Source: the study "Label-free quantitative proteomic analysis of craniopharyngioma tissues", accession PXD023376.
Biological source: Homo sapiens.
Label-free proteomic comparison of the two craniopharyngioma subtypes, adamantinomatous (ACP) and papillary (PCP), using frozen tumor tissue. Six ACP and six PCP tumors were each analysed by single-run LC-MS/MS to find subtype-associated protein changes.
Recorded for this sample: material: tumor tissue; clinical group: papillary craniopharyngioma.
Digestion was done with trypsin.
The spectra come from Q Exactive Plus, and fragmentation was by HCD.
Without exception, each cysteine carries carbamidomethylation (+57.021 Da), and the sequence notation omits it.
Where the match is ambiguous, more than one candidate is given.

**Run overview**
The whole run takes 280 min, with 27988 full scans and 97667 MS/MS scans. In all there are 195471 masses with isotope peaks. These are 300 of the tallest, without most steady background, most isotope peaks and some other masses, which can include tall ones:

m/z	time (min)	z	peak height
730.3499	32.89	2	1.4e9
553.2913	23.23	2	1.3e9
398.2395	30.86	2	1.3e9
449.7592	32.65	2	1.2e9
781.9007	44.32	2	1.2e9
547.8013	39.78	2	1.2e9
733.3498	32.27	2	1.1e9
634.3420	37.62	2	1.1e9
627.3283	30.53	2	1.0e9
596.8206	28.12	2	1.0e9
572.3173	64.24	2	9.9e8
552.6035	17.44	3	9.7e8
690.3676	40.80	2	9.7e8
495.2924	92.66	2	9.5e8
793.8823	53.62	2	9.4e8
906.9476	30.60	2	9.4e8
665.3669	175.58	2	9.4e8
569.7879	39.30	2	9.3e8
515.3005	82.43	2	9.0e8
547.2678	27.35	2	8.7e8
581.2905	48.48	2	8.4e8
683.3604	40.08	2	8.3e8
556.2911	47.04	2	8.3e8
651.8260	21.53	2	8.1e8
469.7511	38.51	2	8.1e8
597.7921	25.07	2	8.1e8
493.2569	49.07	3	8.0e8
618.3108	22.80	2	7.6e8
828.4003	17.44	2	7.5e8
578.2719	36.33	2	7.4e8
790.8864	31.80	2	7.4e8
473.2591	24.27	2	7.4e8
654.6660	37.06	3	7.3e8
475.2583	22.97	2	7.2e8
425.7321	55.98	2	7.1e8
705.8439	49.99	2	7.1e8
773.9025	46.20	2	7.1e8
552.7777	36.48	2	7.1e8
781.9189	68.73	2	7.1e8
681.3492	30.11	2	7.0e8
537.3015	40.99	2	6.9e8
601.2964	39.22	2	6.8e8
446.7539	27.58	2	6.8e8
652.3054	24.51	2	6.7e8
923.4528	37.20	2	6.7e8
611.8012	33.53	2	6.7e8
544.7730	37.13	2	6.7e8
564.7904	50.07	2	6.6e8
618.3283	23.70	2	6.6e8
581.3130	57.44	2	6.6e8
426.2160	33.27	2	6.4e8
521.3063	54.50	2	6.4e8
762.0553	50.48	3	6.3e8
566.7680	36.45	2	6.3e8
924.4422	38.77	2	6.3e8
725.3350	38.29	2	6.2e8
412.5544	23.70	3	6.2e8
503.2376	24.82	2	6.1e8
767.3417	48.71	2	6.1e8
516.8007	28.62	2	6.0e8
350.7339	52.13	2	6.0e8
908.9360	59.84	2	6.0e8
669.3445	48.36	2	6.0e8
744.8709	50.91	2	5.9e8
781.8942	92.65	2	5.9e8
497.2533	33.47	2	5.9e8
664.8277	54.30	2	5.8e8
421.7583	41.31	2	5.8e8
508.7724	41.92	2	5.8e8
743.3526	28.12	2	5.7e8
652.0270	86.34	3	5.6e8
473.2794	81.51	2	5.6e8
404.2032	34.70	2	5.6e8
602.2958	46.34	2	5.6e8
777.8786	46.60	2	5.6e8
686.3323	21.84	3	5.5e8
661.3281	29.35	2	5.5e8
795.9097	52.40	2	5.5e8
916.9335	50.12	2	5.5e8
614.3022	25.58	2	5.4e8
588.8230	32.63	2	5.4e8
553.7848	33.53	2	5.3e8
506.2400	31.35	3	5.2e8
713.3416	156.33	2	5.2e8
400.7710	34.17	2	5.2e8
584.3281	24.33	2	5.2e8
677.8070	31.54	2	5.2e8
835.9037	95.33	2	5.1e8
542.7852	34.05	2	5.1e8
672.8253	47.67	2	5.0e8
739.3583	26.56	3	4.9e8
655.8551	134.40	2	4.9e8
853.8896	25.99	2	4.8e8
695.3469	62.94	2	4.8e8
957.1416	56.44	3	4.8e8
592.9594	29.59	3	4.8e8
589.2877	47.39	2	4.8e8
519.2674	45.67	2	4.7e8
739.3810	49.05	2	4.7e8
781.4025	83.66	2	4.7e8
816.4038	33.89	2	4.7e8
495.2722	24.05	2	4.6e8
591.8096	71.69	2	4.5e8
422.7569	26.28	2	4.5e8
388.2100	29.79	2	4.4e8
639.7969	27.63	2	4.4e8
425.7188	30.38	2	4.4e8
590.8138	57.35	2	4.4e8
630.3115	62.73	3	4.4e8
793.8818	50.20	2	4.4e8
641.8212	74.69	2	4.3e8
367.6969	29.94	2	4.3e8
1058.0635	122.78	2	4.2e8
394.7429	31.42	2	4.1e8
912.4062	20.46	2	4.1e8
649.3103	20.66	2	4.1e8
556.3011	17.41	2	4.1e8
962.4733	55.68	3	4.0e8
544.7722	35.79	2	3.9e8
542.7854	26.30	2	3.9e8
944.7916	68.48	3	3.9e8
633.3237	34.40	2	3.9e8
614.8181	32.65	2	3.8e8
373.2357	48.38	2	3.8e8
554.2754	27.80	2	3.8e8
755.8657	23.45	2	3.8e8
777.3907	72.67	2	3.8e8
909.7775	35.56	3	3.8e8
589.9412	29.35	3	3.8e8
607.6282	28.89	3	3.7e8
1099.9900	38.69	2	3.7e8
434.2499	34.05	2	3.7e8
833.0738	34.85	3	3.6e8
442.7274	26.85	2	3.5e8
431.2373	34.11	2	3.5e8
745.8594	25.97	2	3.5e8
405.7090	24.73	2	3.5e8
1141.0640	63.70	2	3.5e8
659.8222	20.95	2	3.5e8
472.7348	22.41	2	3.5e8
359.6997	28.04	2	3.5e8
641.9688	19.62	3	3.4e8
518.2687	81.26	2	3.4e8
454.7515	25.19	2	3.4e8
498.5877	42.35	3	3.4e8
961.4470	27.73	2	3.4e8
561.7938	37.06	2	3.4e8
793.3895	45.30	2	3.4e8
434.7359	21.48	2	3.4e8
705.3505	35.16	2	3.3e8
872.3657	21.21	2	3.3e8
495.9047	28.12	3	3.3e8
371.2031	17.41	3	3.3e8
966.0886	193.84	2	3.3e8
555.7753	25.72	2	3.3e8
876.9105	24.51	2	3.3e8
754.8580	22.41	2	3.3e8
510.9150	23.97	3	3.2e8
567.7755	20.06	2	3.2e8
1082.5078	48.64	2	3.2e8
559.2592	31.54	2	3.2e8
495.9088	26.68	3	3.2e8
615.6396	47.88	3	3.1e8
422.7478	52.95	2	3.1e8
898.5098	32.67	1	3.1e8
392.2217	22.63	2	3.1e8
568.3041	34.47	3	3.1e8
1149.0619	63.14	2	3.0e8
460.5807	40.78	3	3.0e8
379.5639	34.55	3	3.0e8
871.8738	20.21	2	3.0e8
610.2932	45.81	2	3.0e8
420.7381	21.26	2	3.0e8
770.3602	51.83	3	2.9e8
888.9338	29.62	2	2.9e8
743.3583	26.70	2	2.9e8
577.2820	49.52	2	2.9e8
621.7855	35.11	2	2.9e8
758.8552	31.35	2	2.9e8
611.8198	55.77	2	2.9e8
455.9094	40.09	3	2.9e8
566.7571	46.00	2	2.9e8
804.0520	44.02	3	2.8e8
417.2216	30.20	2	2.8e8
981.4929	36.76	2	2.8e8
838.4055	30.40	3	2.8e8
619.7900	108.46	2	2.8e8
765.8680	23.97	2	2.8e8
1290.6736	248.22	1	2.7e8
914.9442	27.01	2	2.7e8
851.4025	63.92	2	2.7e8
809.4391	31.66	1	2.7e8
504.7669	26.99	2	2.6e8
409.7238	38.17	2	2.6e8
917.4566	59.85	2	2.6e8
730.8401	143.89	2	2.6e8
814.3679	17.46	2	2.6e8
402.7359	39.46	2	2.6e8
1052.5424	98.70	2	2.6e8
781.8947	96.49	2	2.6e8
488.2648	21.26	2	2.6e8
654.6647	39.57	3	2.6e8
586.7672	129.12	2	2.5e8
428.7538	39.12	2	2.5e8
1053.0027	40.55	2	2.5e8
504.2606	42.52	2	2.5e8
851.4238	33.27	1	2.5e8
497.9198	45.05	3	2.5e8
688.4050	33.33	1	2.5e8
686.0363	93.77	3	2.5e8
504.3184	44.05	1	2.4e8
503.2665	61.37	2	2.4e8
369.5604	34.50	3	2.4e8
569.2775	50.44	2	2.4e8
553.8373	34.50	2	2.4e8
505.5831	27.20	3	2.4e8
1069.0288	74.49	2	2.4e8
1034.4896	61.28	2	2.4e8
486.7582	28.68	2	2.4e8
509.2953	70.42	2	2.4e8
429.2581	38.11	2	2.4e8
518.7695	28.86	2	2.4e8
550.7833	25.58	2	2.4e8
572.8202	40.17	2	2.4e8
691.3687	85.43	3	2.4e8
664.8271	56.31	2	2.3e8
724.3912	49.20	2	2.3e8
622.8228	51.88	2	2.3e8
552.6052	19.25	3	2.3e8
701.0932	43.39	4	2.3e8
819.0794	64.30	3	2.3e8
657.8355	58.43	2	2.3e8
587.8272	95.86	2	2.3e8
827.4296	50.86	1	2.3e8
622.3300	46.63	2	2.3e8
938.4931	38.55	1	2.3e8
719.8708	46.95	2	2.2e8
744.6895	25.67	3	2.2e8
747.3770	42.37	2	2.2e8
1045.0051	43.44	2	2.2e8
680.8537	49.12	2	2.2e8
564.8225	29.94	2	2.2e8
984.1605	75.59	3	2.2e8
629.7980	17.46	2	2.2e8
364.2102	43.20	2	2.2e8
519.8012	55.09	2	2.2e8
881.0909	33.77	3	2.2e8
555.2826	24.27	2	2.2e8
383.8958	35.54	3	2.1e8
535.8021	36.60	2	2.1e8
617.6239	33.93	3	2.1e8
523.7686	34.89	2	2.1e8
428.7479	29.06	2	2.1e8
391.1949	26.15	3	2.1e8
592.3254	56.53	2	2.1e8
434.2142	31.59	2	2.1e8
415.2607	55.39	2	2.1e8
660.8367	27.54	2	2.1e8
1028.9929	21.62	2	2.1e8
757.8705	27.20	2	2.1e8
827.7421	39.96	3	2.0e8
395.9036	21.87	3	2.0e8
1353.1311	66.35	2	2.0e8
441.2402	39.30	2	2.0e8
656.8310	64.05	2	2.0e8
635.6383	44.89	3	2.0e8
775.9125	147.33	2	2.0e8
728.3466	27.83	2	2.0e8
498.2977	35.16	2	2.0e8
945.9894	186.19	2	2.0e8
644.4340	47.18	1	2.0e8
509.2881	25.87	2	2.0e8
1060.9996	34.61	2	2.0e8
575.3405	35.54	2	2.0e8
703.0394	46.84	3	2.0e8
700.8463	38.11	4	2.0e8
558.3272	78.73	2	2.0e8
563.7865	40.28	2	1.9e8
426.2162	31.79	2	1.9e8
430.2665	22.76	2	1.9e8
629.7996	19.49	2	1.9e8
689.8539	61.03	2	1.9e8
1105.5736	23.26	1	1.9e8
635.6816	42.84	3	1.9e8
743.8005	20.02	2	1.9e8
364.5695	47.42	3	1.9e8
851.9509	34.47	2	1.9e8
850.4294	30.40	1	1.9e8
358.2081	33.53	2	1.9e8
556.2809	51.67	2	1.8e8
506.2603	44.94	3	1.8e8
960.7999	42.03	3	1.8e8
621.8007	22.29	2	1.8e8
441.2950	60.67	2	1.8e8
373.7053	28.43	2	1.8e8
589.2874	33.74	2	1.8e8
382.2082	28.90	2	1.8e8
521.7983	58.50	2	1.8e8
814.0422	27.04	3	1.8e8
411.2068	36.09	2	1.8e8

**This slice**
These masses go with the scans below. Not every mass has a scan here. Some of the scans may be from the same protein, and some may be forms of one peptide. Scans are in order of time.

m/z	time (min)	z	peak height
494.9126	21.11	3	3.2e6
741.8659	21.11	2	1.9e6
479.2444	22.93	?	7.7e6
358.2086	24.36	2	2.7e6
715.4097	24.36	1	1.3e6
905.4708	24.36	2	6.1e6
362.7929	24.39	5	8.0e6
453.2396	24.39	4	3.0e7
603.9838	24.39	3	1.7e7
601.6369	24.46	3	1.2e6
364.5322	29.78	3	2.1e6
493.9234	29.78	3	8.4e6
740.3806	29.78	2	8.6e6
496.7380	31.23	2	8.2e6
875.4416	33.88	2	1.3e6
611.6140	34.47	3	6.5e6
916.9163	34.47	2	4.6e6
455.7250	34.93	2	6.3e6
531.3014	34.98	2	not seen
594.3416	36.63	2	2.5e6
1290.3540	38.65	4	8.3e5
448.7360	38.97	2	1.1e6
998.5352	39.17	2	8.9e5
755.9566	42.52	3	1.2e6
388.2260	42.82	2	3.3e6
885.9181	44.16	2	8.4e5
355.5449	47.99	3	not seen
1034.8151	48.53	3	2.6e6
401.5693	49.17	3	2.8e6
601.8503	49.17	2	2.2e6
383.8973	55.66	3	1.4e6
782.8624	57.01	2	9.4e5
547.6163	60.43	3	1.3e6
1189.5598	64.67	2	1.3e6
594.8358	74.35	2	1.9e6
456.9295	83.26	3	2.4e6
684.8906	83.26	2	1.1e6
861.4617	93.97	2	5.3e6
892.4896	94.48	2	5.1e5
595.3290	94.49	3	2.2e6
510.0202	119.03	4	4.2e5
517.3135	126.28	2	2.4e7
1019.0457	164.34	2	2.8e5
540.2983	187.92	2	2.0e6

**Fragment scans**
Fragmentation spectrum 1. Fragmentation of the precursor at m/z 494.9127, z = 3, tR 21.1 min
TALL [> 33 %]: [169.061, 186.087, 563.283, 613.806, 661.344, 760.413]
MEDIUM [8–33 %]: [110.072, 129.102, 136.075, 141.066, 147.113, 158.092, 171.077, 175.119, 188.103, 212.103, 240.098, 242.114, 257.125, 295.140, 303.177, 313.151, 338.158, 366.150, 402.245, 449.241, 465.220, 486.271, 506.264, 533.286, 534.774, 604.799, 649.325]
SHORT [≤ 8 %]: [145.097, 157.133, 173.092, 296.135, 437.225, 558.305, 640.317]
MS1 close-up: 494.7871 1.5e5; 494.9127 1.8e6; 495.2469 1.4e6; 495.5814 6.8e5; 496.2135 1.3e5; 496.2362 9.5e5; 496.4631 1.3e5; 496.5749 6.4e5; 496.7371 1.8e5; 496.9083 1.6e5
Peaks accounted for: y11^2 at 563.283 | b2 at 186.087 | y5 at 661.344 | y12^2 at 613.806 | y6 at 760.413 | b2-NH3 at 169.061 | y1 at 175.119 | y13^2 at 649.325 | Imm-H at 110.072 | y10^2 at 534.774 | y4 at 533.286 | y7^2 at 449.241 | a2 at 158.092 | b3 at 257.125 | y9^2 at 506.264 | y3 at 402.245 | b3-NH3 at 240.098 | y2 at 303.177 | y12-H2O^2 at 604.799 | int(AT-CO) at 145.097 | y13-H2O^2 at 640.317 | int(AT) at 173.092
Top hit: ANATGGGGHVQMVQR, probability 99%
From: Polyunsaturated fatty acid 5-lipoxygenase (ALOX5, P09917)

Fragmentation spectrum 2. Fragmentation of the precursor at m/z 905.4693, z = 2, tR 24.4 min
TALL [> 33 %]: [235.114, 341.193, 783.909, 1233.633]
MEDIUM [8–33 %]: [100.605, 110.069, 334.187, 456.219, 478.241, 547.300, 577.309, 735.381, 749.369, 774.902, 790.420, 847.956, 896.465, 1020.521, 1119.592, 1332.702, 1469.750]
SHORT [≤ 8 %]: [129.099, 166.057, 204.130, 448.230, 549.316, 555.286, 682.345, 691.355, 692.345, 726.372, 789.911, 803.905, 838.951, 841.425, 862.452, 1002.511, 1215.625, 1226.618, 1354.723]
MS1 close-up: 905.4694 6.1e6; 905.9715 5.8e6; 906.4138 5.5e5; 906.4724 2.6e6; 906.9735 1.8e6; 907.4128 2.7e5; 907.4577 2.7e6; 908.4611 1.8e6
Peaks accounted for: y15^2 at 783.909 | y12 at 1233.633 | y3 at 341.193 | y10 at 1020.521 | prec-H2O^2 at 896.465 | b14 at 1469.750 | y13 at 1332.702 | y16^2 at 847.956 | y15-H2O^2 at 774.902 | b14^2 at 735.381 | y7 at 749.369 | b5 at 577.309 | y4 at 456.219 | b4 at 478.241 | y11 at 1119.592 | int(PHVNV) at 547.300 | int(PHV) at 334.187 | b7 at 790.420 | b13 at 1354.723 | y12-H2O at 1215.625 | y5 at 555.286 | b15^2 at 803.905 | y8 at 862.452 | y6 at 692.345 | y16-H2O^2 at 838.951 | a5 at 549.316 | int(PHVN) at 448.230 | y10-H2O at 1002.511 | b14-H2O^2 at 726.372 | b6 at 691.355
Top hit: DKPHVNVGTIGHVDHGK, probability 99%
From: Elongation factor Tu, mitochondrial (TUFM, P49411)

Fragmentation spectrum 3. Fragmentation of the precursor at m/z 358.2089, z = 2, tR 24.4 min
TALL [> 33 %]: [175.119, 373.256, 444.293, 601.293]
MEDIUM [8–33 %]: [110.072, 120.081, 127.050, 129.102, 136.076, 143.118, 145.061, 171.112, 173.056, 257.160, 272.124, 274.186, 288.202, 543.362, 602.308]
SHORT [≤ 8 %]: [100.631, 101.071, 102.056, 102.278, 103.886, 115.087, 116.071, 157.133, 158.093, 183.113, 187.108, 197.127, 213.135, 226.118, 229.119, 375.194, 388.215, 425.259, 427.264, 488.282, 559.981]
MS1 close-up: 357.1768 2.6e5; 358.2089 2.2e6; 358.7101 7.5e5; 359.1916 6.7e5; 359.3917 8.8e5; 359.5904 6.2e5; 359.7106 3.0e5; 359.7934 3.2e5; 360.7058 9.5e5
Peaks accounted for: y4 at 444.293 | y1 at 175.119 | y3 at 373.256 | y5 at 543.362 | b2 at 173.056 | y2 at 274.186 | y2-NH3 at 257.160 | int(VA) at 171.112 | b3 at 272.124 | int(VA-CO) at 143.118 | a2 at 145.061 | y1-NH3 at 158.093 | y4-NH3 at 427.264
Top hit: GDVAVVR, probability 99%
From: Trifunctional enzyme subunit alpha, mitochondrial (HADHA, P40939)

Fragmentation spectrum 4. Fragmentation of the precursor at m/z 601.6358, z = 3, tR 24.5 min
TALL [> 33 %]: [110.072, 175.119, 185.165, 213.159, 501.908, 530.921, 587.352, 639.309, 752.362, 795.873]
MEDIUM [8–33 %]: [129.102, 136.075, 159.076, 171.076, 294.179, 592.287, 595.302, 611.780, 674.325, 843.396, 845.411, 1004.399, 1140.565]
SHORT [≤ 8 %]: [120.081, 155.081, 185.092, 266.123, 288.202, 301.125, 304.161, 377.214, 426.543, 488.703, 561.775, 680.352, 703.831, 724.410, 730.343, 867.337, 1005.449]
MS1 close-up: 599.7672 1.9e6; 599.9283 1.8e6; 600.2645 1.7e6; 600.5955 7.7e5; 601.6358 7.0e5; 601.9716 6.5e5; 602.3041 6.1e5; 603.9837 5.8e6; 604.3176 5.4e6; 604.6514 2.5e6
Peaks accounted for: a2 at 185.165 | y5 at 587.352 | y13^2 at 795.873 | y13^3 at 530.921 | Imm-H at 110.072 | y10^2 at 639.309 | y12^2 at 752.362 | y12^3 at 501.908 | y1 at 175.119 | b2 at 213.159 | y5^2 at 294.179 | y9 at 1140.565 | y14^2 at 845.411 | y3 at 377.214 | y9-H2O^2 at 561.775 | y11^2 at 703.831 | int(SP) at 185.092 | int(HQ) at 266.123 | y6 at 724.410
Top hit: LVSPEHQCQHPLTTR, probability 99%
From: Latent-transforming growth factor beta-binding protein 3 (LTBP3, Q9NS15)

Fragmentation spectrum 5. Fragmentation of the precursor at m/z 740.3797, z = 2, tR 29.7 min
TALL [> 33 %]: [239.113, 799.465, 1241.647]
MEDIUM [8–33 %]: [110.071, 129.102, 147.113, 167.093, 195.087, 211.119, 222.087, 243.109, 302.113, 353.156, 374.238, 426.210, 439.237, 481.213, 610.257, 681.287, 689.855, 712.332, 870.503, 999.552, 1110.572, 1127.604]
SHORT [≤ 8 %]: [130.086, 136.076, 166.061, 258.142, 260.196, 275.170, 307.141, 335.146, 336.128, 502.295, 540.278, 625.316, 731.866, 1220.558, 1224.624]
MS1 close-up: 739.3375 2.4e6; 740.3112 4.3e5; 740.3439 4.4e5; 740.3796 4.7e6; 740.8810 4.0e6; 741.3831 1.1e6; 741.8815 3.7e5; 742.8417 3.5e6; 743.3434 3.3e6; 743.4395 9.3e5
Peaks accounted for: b2 at 239.113 | y7 at 799.465 | y11 at 1241.647 | b3 at 353.156 | y8 at 870.503 | b6 at 681.287 | y1 at 147.113 | Imm-H at 110.071 | b5 at 610.257 | y12^2 at 689.855 | b4 at 481.213 | y9 at 999.552 | y3 at 374.238 | a2 at 211.119 | int(NQ) at 243.109 | y10 at 1127.604 | y1-H2O at 129.102 | y10-NH3 at 1110.572 | prec-NH3^2 at 731.866 | int(PSLQN) at 540.278 | y1-NH3 at 130.086 | b3-H2O at 335.146 | y4 at 502.295 | y2 at 260.196 | y11-NH3 at 1224.624 | b3-NH3 at 336.128 | b11 at 1220.558
Top hit: THNQEAPSLQNIK, probability 99%
From: Calcium-activated chloride channel regulator 4 (CLCA4, Q14CN2)

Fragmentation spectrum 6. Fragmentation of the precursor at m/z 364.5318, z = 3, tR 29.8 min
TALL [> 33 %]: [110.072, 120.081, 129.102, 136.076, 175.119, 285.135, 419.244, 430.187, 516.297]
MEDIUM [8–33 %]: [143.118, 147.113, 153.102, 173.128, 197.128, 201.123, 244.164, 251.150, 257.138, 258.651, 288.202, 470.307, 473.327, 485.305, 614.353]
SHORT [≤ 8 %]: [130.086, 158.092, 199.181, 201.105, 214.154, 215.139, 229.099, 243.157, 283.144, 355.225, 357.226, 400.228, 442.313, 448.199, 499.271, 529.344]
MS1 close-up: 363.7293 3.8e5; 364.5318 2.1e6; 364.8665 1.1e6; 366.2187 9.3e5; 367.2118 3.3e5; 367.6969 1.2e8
Peaks accounted for: Imm-H at 110.072 | y4 at 516.297 | b2 at 285.135 | b3-H2O at 430.187 | Imm-Y at 136.076 | y1 at 175.119 | Imm-F at 120.081 | y3 at 419.244 | a2 at 257.138 | y4^2 at 258.651 | y2 at 288.202 | int(PM-CO) at 201.105 | int(PM) at 229.099 | b3 at 448.199 | y1-NH3 at 158.092 | y4-NH3 at 499.271
Top hit: HFYKPMLR, probability 99%
From: Diacylglycerol O-acyltransferase 1 (DGAT1, O75907)

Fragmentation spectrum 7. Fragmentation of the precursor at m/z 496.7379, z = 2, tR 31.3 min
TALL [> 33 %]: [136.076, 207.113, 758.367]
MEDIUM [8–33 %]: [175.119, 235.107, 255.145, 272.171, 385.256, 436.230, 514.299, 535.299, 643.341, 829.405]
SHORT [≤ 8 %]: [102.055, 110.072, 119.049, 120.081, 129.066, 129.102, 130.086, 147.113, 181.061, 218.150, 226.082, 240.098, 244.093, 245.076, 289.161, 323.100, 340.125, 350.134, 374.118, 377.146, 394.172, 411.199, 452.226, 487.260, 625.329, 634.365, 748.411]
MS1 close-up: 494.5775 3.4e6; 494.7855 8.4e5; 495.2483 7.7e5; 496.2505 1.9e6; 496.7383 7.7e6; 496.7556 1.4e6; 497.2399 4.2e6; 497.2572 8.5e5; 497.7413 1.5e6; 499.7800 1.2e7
Peaks accounted for: Imm-Y at 136.076 | y6 at 758.367 | a2 at 207.113 | y7 at 829.405 | y5 at 643.341 | y2 at 272.171 | y1 at 175.119 | y4 at 514.299 | y3 at 385.256 | b2 at 235.107 | y2-NH3 at 255.145 | b3 at 350.134 | int(DE) at 245.076 | Imm-E at 102.055 | int(DEE) at 374.118 | y5-H2O at 625.329
Top hit: YADEEIPR, probability 99%
From: Filamin-B (FLNB, O75369)

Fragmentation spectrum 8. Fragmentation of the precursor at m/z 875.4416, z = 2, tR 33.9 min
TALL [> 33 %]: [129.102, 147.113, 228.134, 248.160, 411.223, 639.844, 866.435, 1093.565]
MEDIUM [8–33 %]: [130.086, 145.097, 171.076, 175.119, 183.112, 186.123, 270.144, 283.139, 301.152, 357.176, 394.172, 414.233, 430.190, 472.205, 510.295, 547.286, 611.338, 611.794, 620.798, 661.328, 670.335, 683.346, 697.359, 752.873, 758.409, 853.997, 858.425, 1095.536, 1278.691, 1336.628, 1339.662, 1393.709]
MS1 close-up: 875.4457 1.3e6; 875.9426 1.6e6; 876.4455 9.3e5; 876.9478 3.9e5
Peaks accounted for: y1-H2O at 129.102 | y9 at 1093.565 | y3 at 411.223 | y2 at 248.160 | b3 at 228.134 | y11^2 at 639.844 | y1 at 147.113 | prec-H2O^2 at 866.435 | y12 at 1393.709 | y12^2 at 697.359 | y5 at 611.338 | b12-H2O^2 at 611.794 | b4 at 357.176 | y9^2 at 547.286 | y11 at 1278.691 | b12^2 at 620.798 | y1-NH3 at 130.086 | y6 at 758.409 | b13-H2O^2 at 661.328 | b13 at 1339.662 | y13-H2O^2 at 752.873 | int(N(+0.98)GK) at 301.152 | b5 at 472.205 | int(GK) at 186.123 | int(PTHFTV) at 683.346 | int(EN(+0.98)GK) at 430.190 | y4 at 510.295 | b13^2 at 670.335
Top hit: AGVEN(+0.98)GKPTHFTVYTK, probability 99%
From: Filamin-B (FLNB, O75369)

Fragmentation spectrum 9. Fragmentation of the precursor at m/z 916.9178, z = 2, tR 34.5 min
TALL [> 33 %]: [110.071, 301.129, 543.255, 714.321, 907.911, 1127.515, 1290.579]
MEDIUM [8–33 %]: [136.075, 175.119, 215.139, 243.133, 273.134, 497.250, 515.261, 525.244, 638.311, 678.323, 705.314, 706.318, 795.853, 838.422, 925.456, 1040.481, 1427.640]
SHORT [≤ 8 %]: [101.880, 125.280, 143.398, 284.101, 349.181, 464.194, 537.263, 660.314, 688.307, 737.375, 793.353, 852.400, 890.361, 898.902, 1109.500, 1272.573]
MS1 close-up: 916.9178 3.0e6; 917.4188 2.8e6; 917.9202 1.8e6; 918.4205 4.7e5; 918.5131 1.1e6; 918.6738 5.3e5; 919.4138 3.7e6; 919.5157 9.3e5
Peaks accounted for: y12 at 1290.579 | y11 at 1127.515 | Imm-H at 110.071 | y13^2 at 714.321 | prec-H2O^2 at 907.911 | int(YH) at 301.129 | b4 at 543.255 | y9 at 925.456 | int(YH-CO) at 273.134 | y13 at 1427.640 | Imm-Y at 136.075 | y10 at 1040.481 | a4 at 515.261 | y6 at 638.311 | y14^2 at 795.853 | b4-H2O at 525.244 | b5 at 706.318 | a2 at 215.139 | b2 at 243.133 | a5 at 678.323 | y13-H2O^2 at 705.314 | y8 at 838.422 | y1 at 175.119 | y5 at 537.263 | y12-H2O at 1272.573 | y7 at 737.375 | int(YHY) at 464.194 | y11-H2O at 1109.500 | y3 at 349.181 | b5-H2O at 688.307 | b7-H2O at 890.361 | y15^2 at 852.400 | b6 at 793.353
Top hit: ELYHYSDSTVTSTSSR, probability 99%
From: Nidogen-2 (NID2, Q14112)

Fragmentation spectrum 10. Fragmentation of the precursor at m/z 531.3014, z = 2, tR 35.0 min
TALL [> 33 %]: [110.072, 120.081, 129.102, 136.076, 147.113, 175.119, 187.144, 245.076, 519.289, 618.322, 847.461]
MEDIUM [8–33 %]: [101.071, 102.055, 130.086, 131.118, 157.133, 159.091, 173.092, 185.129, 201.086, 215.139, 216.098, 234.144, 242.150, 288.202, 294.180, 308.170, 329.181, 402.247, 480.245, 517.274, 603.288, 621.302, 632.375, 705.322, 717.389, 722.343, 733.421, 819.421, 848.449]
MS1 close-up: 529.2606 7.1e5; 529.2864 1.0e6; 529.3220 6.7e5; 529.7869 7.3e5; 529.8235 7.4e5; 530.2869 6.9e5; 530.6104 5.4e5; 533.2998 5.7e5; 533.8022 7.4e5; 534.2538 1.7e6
Peaks accounted for: a2 at 187.144 | y8 at 847.461 | y5 at 519.289 | y1 at 175.119 | y7 at 733.421 | b2 at 215.139 | y6 at 632.375 | b3 at 329.181
Top hit: TLNTITAATR, probability 99%
From: Electron transfer flavoprotein subunit alpha, mitochondrial (ETFA, P13804)

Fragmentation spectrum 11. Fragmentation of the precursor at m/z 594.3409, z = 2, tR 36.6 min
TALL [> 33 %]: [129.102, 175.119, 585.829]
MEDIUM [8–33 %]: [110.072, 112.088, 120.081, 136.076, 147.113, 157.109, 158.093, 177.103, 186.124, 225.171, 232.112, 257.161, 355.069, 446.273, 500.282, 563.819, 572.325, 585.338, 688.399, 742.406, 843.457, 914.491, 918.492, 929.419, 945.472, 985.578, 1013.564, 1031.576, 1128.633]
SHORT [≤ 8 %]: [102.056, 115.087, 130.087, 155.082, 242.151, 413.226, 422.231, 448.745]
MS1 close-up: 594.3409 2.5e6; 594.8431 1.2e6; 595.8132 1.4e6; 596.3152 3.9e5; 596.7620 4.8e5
Peaks accounted for: prec-NH3^2 at 585.829 | y1 at 175.119 | y4 at 446.273 | b8 at 914.491 | y9 at 1031.576 | b6 at 742.406 | y8 at 918.492 | prec-H2O^2 at 585.338 | b9 at 1013.564 | y1-NH3 at 158.093 | y1-H2O at 157.109 | y6 at 688.399 | y2-NH3 at 257.161 | b7 at 843.457 | Imm-R-NH3 at 112.088 | b4 at 500.282 | Imm-E at 102.056 | b7^2 at 422.231 | b7-H2O^2 at 413.226 | b8-H2O^2 at 448.745
Top hit: RLTELETAVR, probability 99%
From: Dynactin subunit 2 (DCTN2, Q13561)

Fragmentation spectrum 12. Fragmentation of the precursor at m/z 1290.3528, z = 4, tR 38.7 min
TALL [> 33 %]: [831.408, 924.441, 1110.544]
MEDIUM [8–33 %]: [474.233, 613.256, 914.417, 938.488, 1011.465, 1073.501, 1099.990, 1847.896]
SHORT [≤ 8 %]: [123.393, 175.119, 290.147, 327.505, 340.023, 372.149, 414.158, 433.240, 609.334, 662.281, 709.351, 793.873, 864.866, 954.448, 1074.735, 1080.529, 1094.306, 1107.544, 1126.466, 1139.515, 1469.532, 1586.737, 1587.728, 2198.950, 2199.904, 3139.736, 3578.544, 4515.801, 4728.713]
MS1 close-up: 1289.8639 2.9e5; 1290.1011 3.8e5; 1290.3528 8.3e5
Peaks accounted for: nothing assigned
Top hit: none found

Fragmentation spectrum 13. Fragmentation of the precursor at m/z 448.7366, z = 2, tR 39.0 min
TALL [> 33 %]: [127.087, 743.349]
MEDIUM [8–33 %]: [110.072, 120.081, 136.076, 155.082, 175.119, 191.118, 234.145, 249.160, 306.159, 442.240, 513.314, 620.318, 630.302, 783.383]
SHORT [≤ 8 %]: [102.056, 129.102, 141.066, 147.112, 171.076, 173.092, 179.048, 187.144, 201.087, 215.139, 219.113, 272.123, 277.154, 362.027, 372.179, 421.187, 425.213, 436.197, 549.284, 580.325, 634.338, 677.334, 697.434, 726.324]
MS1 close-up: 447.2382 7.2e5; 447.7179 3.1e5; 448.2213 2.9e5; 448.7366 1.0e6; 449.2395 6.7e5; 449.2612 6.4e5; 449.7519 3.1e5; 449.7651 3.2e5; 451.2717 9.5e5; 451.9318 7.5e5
Peaks accounted for: Imm-Y at 136.076 | y5 at 620.318 | a2 at 249.160 | y1 at 175.119 | y6 at 783.383 | y4 at 549.284 | b2 at 277.154 | y3 at 436.197
Top hit: LYALCTR, probability 99%
From: Metal transporter CNNM4 (CNNM4, Q6P4Q7)

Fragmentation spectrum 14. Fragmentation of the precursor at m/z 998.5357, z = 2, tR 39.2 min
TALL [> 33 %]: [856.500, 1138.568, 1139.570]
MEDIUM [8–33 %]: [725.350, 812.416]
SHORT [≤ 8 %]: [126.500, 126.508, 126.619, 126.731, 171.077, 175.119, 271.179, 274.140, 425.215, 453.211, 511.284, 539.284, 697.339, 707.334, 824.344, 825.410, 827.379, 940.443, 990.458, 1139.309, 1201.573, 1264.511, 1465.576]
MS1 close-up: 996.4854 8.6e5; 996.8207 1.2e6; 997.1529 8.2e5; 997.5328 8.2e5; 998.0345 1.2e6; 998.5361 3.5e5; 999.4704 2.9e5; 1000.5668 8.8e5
Peaks accounted for: nothing assigned
Top hit: no confident match

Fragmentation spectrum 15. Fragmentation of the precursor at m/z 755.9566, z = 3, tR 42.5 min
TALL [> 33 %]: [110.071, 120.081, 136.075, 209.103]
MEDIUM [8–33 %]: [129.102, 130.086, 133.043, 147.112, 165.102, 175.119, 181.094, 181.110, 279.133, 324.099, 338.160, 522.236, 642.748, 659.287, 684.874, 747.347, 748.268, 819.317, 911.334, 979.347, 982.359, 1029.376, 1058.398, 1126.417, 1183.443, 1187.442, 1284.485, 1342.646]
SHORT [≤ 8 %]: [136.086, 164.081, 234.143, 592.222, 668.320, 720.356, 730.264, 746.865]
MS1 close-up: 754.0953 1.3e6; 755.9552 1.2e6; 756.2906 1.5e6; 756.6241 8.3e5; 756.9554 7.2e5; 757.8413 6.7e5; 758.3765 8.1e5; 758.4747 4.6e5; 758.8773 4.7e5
Peaks accounted for: nothing assigned
Top hit: none found

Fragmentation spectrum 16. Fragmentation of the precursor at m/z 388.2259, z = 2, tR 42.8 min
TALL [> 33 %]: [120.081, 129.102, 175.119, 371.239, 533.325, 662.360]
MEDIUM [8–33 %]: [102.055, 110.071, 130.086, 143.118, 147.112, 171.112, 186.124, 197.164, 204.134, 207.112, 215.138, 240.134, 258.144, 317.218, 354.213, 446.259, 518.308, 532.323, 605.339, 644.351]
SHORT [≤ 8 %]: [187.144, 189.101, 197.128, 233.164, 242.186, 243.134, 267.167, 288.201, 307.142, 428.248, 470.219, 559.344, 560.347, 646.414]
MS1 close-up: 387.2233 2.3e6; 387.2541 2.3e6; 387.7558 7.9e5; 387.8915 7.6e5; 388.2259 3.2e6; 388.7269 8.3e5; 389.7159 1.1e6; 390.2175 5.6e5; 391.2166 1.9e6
Peaks accounted for: y6 at 662.360 | Imm-F at 120.081 | y3 at 371.239 | y1 at 175.119 | y5 at 605.339 | b2 at 171.112 | a2 at 143.118 | y3-NH3 at 354.213 | y4 at 518.308 | y6-H2O at 644.351 | b3-H2O at 240.134 | b3 at 258.144 | int(PV) at 197.128
Top hit: LGSFPVR, probability 99%
From: Nuclear pore complex protein Nup133 (NUP133, Q8WUM0)

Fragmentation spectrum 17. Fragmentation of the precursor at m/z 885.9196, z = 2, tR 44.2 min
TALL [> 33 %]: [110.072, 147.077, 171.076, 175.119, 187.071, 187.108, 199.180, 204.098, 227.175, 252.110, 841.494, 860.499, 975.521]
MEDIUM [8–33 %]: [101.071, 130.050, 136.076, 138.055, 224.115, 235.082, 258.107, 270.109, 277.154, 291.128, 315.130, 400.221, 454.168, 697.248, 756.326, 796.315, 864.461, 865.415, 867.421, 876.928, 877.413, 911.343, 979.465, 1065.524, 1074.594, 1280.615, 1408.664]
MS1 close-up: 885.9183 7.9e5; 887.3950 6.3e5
Peaks accounted for: y8 at 860.499 | Imm-H at 110.072 | y9 at 975.521 | b2 at 252.110 | y1 at 175.119 | prec-NH3^2 at 877.413 | y10 at 1074.594 | Imm-Y at 136.076 | prec-H2O^2 at 876.928 | b7 at 796.315 | b6 at 697.248 | b4 at 454.168 | b8 at 911.343 | b2-NH3 at 235.082 | a2 at 224.115
Top hit: HNSDNEVN(+0.98)GAPVYVVR, probability 85%; alternatively other, probability 15%
From: Phospholipid-transporting ATPase IF (ATP11B, Q9Y2G3)

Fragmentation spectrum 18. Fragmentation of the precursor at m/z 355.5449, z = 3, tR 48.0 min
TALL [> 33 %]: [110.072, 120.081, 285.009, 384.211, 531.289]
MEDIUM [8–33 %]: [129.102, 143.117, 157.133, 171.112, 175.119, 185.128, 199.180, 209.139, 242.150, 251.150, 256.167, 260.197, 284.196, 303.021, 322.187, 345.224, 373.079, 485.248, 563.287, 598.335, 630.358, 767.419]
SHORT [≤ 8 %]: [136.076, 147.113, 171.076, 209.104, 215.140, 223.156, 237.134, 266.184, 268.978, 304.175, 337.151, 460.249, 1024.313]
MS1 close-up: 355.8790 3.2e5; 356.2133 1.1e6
Peaks accounted for: Imm-H at 110.072 | y5 at 531.289 | y7^2 at 384.211 | y6 at 630.358 | y3 at 345.224 | y1 at 175.119 | int(ALH) at 322.187 | a2 at 157.133 | b2 at 185.128 | y7 at 767.419 | y4 at 460.249
Top hit: IALHVADGLR, probability 99%
From: Leucine-rich repeat serine/threonine-protein kinase 2 (LRRK2, Q5S007)

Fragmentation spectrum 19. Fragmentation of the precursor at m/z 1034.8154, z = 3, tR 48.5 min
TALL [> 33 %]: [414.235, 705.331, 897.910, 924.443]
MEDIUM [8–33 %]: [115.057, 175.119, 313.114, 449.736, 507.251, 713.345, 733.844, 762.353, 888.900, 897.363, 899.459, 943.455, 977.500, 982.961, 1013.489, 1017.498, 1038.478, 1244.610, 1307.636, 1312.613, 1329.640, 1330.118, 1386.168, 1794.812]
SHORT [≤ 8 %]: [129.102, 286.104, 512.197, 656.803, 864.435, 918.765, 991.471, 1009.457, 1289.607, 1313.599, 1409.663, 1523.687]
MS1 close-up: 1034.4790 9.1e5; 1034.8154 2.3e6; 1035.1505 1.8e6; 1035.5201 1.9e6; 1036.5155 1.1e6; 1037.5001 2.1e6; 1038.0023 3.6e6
Peaks accounted for: nothing assigned
Top hit: unidentified

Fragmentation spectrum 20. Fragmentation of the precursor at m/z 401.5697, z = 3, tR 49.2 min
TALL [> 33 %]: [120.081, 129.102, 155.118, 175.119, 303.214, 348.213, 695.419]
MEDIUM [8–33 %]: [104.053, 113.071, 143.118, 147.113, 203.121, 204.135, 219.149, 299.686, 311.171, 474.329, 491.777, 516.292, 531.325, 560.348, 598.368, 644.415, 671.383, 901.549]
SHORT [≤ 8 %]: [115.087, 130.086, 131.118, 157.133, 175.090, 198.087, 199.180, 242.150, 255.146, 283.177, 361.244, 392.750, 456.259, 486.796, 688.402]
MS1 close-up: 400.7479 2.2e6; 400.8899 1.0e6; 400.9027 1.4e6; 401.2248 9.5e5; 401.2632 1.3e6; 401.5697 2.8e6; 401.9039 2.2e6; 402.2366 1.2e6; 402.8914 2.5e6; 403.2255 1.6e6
Peaks accounted for: y1 at 175.119 | y2 at 303.214 | a2 at 203.121 | y5 at 644.415 | y4 at 531.325 | Imm-M at 104.053 | y8 at 901.549 | y9^2 at 486.796
Top hit: VMAGSLLLDKR, probability 99%
From: Cytoplasmic FMR1-interacting protein 1 (CYFIP1, Q7L576)

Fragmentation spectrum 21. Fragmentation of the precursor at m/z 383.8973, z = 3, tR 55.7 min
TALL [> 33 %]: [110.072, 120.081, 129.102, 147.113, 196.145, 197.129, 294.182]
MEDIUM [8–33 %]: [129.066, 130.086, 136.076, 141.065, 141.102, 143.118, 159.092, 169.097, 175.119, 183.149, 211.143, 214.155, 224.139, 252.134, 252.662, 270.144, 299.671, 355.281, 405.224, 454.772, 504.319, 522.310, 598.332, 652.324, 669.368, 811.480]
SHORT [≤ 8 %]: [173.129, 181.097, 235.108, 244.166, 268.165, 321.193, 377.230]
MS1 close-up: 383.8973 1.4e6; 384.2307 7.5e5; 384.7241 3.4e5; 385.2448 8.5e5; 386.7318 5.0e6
Peaks accounted for: Imm-F at 120.081 | Imm-H at 110.072 | y2 at 294.182 | y1-H2O at 129.102 | y1 at 147.113 | y4 at 504.319 | y1-NH3 at 130.086 | a2 at 214.155 | int(PA) at 169.097 | y4^2 at 252.662 | b2-H2O at 224.139 | int(PAVH) at 405.224 | int(PA-CO) at 141.102 | int(LP) at 211.143 | y8^2 at 454.772 | int(LP-CO) at 183.149 | y7 at 811.480 | y5^2 at 321.193 | int(PAV) at 268.165
Top hit: QLPAVHPIFK, probability 99%
From: Polyunsaturated fatty acid 5-lipoxygenase (ALOX5, P09917)

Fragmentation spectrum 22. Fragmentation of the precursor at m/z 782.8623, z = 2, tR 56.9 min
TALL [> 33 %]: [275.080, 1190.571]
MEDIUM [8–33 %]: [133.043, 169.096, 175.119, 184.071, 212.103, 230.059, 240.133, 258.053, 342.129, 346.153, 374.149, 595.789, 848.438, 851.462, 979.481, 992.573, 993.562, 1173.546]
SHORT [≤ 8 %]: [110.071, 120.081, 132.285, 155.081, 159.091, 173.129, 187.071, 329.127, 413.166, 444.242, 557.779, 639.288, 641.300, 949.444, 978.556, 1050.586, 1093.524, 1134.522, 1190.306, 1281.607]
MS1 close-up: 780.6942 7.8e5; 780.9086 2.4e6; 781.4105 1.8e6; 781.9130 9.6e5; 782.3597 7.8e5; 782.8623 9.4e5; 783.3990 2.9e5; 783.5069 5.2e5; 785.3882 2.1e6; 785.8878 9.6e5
Peaks accounted for: y10 at 1190.571 | b2 at 275.080 | b3 at 374.149 | y7 at 848.438 | y1 at 175.119 | a3 at 346.153 | b2-NH3 at 258.053 | int(PN) at 212.103 | a1 at 133.043 | y10^2 at 595.789 | y8 at 979.481 | y10-NH3 at 1173.546 | Imm-F at 120.081 | y9 at 1093.524
Top hit: CNVPNMGFQNQVR via the M+1 peak, probability 99%
From: Lysyl oxidase homolog 4 (LOXL4, Q96JB6)

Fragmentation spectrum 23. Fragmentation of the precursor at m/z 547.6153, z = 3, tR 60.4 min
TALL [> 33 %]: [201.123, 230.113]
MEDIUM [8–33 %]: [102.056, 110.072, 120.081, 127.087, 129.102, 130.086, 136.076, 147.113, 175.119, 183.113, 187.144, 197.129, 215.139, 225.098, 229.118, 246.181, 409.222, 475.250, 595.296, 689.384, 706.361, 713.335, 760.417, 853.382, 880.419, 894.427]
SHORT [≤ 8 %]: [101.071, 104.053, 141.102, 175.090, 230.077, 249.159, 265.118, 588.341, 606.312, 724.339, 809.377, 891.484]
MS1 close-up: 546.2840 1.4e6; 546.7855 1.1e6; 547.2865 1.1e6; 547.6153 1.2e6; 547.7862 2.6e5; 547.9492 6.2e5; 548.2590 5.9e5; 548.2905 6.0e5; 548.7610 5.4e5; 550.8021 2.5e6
Peaks accounted for: Imm-F at 120.081 | y1-H2O at 129.102 | y1 at 147.113 | Imm-H at 110.072 | y1-NH3 at 130.086 | y9^2 at 606.312 | Imm-M at 104.053 | Imm-Q at 101.071
Top hit: KVDSHQHQKMQFK, probability 60%; alternatively other, probability 40%
From: Proton channel OTOP1 (OTOP1, Q7RTM1), if the peptide is right
Further peaks fit a co-eluting peptide: ELEEWYAR, 2+, precursor 548.26. Ions: y1 at 175.119 | y3 at 409.222 | y4 at 595.296 | y5 at 724.339 | y6 at 853.382

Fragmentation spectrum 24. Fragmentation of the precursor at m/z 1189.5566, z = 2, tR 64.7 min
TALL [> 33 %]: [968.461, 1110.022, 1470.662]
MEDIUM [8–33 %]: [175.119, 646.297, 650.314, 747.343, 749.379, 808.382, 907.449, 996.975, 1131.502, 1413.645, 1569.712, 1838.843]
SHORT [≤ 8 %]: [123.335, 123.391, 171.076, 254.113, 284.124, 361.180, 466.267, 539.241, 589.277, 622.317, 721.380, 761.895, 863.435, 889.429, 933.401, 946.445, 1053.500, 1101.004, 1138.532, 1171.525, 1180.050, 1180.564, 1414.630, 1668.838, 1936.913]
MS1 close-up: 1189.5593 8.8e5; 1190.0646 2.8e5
Peaks accounted for: nothing assigned
Top hit: none found

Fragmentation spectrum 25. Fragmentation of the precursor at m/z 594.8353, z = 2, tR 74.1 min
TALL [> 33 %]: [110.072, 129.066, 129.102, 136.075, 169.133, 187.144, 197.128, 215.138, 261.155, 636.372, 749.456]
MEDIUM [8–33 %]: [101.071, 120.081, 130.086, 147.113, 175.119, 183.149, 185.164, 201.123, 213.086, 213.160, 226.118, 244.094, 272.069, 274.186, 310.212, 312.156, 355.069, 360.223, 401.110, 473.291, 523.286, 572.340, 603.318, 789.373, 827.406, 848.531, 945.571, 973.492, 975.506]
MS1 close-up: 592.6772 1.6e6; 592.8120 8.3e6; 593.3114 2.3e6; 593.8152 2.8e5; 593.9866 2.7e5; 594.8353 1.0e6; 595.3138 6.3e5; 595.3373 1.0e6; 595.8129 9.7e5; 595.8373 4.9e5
Peaks accounted for: y6 at 749.456 | y1-H2O at 129.102 | y2 at 261.155 | b2 at 129.066 | y5 at 636.372 | Imm-Y at 136.075 | y4 at 523.286 | y1 at 147.113 | b3 at 244.094 | a2 at 101.071 | y8^2 at 473.291 | int(PVI) at 310.212 | y8 at 945.571 | int(DPV) at 312.156 | y7 at 848.531 | y3 at 360.223 | y1-NH3 at 130.086
Top hit: AGDPVILYVNK, probability 99%
From: Transmembrane 9 superfamily member 1 (TM9SF1, O15321)

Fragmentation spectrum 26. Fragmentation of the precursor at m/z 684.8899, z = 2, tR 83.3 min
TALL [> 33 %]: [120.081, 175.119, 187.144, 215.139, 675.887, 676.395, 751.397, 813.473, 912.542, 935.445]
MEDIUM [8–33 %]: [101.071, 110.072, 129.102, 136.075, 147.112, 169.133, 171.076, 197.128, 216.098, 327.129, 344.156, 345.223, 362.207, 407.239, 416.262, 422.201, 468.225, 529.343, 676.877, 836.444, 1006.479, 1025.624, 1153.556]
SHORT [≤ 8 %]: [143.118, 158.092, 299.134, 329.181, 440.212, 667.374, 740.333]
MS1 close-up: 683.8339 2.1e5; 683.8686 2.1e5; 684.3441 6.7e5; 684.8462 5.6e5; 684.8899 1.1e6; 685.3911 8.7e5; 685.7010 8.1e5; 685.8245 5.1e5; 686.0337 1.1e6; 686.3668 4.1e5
Peaks accounted for: Imm-F at 120.081 | y7 at 813.473 | y8 at 912.542 | y1 at 175.119 | prec-H2O^2 at 675.887 | Imm-H at 110.072 | a1 at 101.071 | b2 at 216.098 | y7^2 at 407.239 | y5 at 529.343 | b4-NH3 at 327.129 | b4 at 344.156 | y9 at 1025.624 | y3 at 345.223 | y4 at 416.262 | y1-NH3 at 158.092 | int(SGAI) at 329.181 | b5-NH3 at 440.212
Top hit: QSGAIVHFIALGR, probability 99%
From: Calcium-activated chloride channel regulator 4 (CLCA4, Q14CN2)

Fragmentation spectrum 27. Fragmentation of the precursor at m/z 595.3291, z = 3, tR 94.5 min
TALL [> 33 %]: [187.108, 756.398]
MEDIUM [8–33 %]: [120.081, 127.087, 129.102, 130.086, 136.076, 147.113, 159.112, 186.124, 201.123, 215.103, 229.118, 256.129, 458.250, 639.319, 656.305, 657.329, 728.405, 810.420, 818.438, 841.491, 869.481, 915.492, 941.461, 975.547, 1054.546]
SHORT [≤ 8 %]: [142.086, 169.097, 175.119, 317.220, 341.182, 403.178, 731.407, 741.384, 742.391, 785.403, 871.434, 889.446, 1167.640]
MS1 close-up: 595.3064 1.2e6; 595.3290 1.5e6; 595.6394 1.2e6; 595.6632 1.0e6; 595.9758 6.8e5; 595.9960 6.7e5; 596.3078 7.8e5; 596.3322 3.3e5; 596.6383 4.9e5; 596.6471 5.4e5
Peaks accounted for: b8 at 756.398 | y8 at 915.492 | y8^2 at 458.250 | a8 at 728.405 | b9 at 869.481 | b7 at 657.329 | a9 at 841.491 | y7 at 818.438 | y1 at 147.113 | y1-H2O at 129.102 | y1-NH3 at 130.086 | b7-H2O at 639.319 | int(PSGVEW) at 656.305 | y6 at 731.407 | int(PSGV) at 341.182
Top hit: SGRPTASVIPSGVEWIK, probability 90%
From: Sulfide:quinone oxidoreductase, mitochondrial (SQOR, Q9Y6N5)

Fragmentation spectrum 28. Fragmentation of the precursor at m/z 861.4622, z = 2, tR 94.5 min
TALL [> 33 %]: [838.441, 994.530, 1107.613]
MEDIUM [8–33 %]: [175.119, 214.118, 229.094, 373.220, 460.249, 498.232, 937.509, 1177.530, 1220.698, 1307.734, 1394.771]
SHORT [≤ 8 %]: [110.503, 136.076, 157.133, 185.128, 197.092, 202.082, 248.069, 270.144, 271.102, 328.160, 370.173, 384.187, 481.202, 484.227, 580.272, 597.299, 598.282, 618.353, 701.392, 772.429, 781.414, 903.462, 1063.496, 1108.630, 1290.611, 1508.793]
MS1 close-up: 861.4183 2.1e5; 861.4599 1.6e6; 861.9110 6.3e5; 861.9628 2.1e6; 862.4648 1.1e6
Peaks accounted for: y9 at 994.530 | y10 at 1107.613 | y7 at 838.441 | y12 at 1307.734 | b2 at 214.118 | y11 at 1220.698 | y1 at 175.119 | y8 at 937.509 | y8-H2O^2 at 460.249 | int(NN) at 229.094 | y13 at 1394.771 | b6-NH3 at 598.282 | y6 at 781.414 | int(NS) at 202.082 | y14 at 1508.793 | y5 at 618.353 | Imm-Y at 136.076 | b2-NH3 at 197.092 | b3 at 328.160 | b6-H2O at 597.299
Top hit: VNNSSLIGVGYTQTLR, probability 90%
From: Non-selective voltage-gated ion channel VDAC2 (VDAC2, P45880)

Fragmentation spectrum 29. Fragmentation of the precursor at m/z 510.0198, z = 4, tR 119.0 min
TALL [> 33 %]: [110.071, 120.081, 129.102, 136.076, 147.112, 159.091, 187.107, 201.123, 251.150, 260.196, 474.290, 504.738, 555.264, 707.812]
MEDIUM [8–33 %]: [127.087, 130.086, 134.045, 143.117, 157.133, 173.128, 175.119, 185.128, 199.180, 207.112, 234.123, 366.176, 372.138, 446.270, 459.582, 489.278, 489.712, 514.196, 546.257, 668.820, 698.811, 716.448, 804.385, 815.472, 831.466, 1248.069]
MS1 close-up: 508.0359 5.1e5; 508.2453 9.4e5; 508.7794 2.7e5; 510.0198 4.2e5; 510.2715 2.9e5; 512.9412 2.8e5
Peaks accounted for: Imm-F at 120.081 | Imm-H at 110.071 | y4 at 474.290 | y1 at 147.112 | y1-H2O at 129.102 | b2 at 251.150 | b8^2 at 504.738 | b9^2 at 555.264 | y2 at 260.196 | b9-H2O^2 at 546.257 | y1-NH3 at 130.086 | b11^2 at 668.820 | b3 at 366.176
Top hit: LHDLMHFNTLNNIDVIK, probability 99%
From: Cytosolic phospholipase A2 (PLA2G4A, P47712)

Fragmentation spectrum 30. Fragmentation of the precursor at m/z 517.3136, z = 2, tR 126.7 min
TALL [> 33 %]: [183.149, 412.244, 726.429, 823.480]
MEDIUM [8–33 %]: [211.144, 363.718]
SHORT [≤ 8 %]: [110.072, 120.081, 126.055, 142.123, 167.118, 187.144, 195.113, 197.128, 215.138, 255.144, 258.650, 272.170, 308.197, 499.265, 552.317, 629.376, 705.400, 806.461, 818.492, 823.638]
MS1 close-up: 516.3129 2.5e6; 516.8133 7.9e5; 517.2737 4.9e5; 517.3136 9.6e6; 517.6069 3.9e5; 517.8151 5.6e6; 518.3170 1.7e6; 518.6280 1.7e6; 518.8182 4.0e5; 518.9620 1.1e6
Peaks accounted for: y7^2 at 412.244 | a2 at 183.149 | y6 at 726.429 | y7 at 823.480 | b2 at 211.144 | y6^2 at 363.718 | b3 at 308.197 | y5 at 629.376 | y4^2 at 258.650 | int(PP) at 195.113 | y2-NH3 at 255.144 | y7-NH3 at 806.461 | y4-NH3 at 499.265 | int(PP-CO) at 167.118 | Imm-F at 120.081 | y2 at 272.170 | int(PPIPF) at 552.317
Top hit: PLPPIPFPR, probability 99%
From: Follicular dendritic cell secreted peptide (FDCSP, Q8NFU4)

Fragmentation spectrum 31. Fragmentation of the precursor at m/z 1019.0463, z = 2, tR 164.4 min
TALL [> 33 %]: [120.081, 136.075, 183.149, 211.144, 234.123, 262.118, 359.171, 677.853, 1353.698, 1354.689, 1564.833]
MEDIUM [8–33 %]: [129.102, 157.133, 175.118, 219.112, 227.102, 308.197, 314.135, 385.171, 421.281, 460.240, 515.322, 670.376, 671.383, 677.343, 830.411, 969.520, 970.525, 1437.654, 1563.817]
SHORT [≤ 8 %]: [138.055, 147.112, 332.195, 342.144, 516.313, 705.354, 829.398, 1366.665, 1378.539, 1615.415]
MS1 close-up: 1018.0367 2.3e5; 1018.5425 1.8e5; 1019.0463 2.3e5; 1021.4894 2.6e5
Peaks accounted for: b3 at 359.171 | y15+i at 1564.833 | a2 at 234.123 | y13 at 1353.698 | Imm-F at 120.081 | b2 at 262.118 | y9+i at 970.525 | y1-H2O at 129.102 | y9 at 969.520 | int(PIP) at 308.197 | y15 at 1563.817 | y4 at 460.240 | y6+i at 671.383 | int(PIPI) at 421.281 | int(PESA) at 385.171 | y6 at 670.376 | y13^2 at 677.343 | int(PES) at 314.135 | b3-NH3 at 342.144 | y1 at 147.112
Top hit: NFPIPIPESAPTTPLPSEK via the M+2 peak, probability 90%
From: Follicular dendritic cell secreted peptide (FDCSP, Q8NFU4)

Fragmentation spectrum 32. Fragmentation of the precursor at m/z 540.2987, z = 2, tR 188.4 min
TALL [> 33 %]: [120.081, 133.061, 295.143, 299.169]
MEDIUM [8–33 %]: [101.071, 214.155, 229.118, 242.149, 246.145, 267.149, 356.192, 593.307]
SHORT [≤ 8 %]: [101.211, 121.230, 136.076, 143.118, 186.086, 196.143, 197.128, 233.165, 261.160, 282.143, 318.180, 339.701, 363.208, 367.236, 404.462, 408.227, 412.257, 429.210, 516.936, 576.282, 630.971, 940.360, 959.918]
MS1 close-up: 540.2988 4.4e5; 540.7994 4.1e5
Peaks accounted for: b3 at 299.169 | Imm-Q at 101.071 | b3-NH3 at 282.143 | b4 at 412.257 | b2 at 186.086
Top hit: NALLVQHER, probability 75%; alternatively other, probability 25%
From: Zinc finger protein 543 (ZNF543, Q08ER8), if the peptide is right

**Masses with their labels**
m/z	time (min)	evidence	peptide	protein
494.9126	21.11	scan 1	ANATGGGGHVQMVQR	ALOX5
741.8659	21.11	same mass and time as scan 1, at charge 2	ANATGGGGHVQMVQR	ALOX5
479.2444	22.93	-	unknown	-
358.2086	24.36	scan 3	GDVAVVR	HADHA
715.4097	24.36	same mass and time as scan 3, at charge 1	GDVAVVR	HADHA
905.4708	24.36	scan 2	DKPHVNVGTIGHVDHGK	TUFM
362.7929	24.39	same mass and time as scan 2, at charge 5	DKPHVNVGTIGHVDHGK	TUFM
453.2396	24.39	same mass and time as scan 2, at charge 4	DKPHVNVGTIGHVDHGK	TUFM
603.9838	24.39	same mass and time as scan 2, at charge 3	DKPHVNVGTIGHVDHGK	TUFM
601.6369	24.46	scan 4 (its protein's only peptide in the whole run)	LVSPEHQCQHPLTTR	LTBP3 (rests on one peptide)
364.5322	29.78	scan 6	HFYKPMLR	DGAT1
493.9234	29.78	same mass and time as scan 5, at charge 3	THNQEAPSLQNIK	CLCA4
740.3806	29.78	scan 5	THNQEAPSLQNIK	CLCA4
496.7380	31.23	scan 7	YADEEIPR	FLNB
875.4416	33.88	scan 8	AGVEN(+0.98)GKPTHFTVYTK	FLNB
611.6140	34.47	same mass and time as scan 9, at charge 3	ELYHYSDSTVTSTSSR	NID2
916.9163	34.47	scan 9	ELYHYSDSTVTSTSSR	NID2
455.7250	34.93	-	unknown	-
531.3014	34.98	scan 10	TLNTITAATR	ETFA
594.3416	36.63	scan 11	RLTELETAVR	DCTN2
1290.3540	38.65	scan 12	unknown	-
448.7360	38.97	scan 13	LYALCTR	CNNM4
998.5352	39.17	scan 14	unknown	-
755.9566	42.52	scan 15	unknown	-
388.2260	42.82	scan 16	LGSFPVR	NUP133
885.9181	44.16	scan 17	HNSDNEVN(+0.98)GAPVYVVR	ATP11B
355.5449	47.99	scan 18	IALHVADGLR	LRRK2
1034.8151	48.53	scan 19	unknown	-
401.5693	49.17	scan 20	VMAGSLLLDKR	CYFIP1
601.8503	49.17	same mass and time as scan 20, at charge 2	VMAGSLLLDKR	CYFIP1
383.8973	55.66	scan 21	QLPAVHPIFK	ALOX5
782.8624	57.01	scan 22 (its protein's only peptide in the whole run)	CNVPNMGFQNQVR via the M+1 peak	LOXL4 (rests on one peptide)
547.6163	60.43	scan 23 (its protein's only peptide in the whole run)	KVDSHQHQKMQFK (uncertain)	OTOP1, if the peptide is right (rests on one peptide)
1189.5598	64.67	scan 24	unknown	-
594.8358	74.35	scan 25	AGDPVILYVNK	TM9SF1
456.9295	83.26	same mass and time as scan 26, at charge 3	QSGAIVHFIALGR	CLCA4
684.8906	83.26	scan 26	QSGAIVHFIALGR	CLCA4
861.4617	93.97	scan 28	VNNSSLIGVGYTQTLR	VDAC2
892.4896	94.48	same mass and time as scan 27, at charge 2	SGRPTASVIPSGVEWIK	SQOR
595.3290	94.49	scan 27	SGRPTASVIPSGVEWIK	SQOR
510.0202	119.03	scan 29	LHDLMHFNTLNNIDVIK	PLA2G4A
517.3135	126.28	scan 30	PLPPIPFPR	FDCSP
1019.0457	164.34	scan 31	NFPIPIPESAPTTPLPSEK via the M+2 peak	FDCSP
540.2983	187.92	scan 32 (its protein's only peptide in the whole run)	NALLVQHER (uncertain)	ZNF543, if the peptide is right (rests on one peptide)

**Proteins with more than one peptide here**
- Scans 1 and 21: 2 peptides of Polyunsaturated fatty acid 5-lipoxygenase (ALOX5, P09917). These scans cover residues 386-395 and 425-439 of its 674 residues.
- Scans 5 and 26: 2 peptides of Calcium-activated chloride channel regulator 4 (CLCA4, Q14CN2). These scans cover residues 254-266 and 428-440 of its 919 residues.
- Scans 7 and 8: 2 peptides of Filamin-B (FLNB, O75369). These scans cover residues 858-873 and 1497-1504 of its 2602 residues.
- Scans 30 and 31: 2 peptides of Follicular dendritic cell secreted peptide (FDCSP, Q8NFU4). These scans cover residues 52-60 and 67-85 of its 85 residues.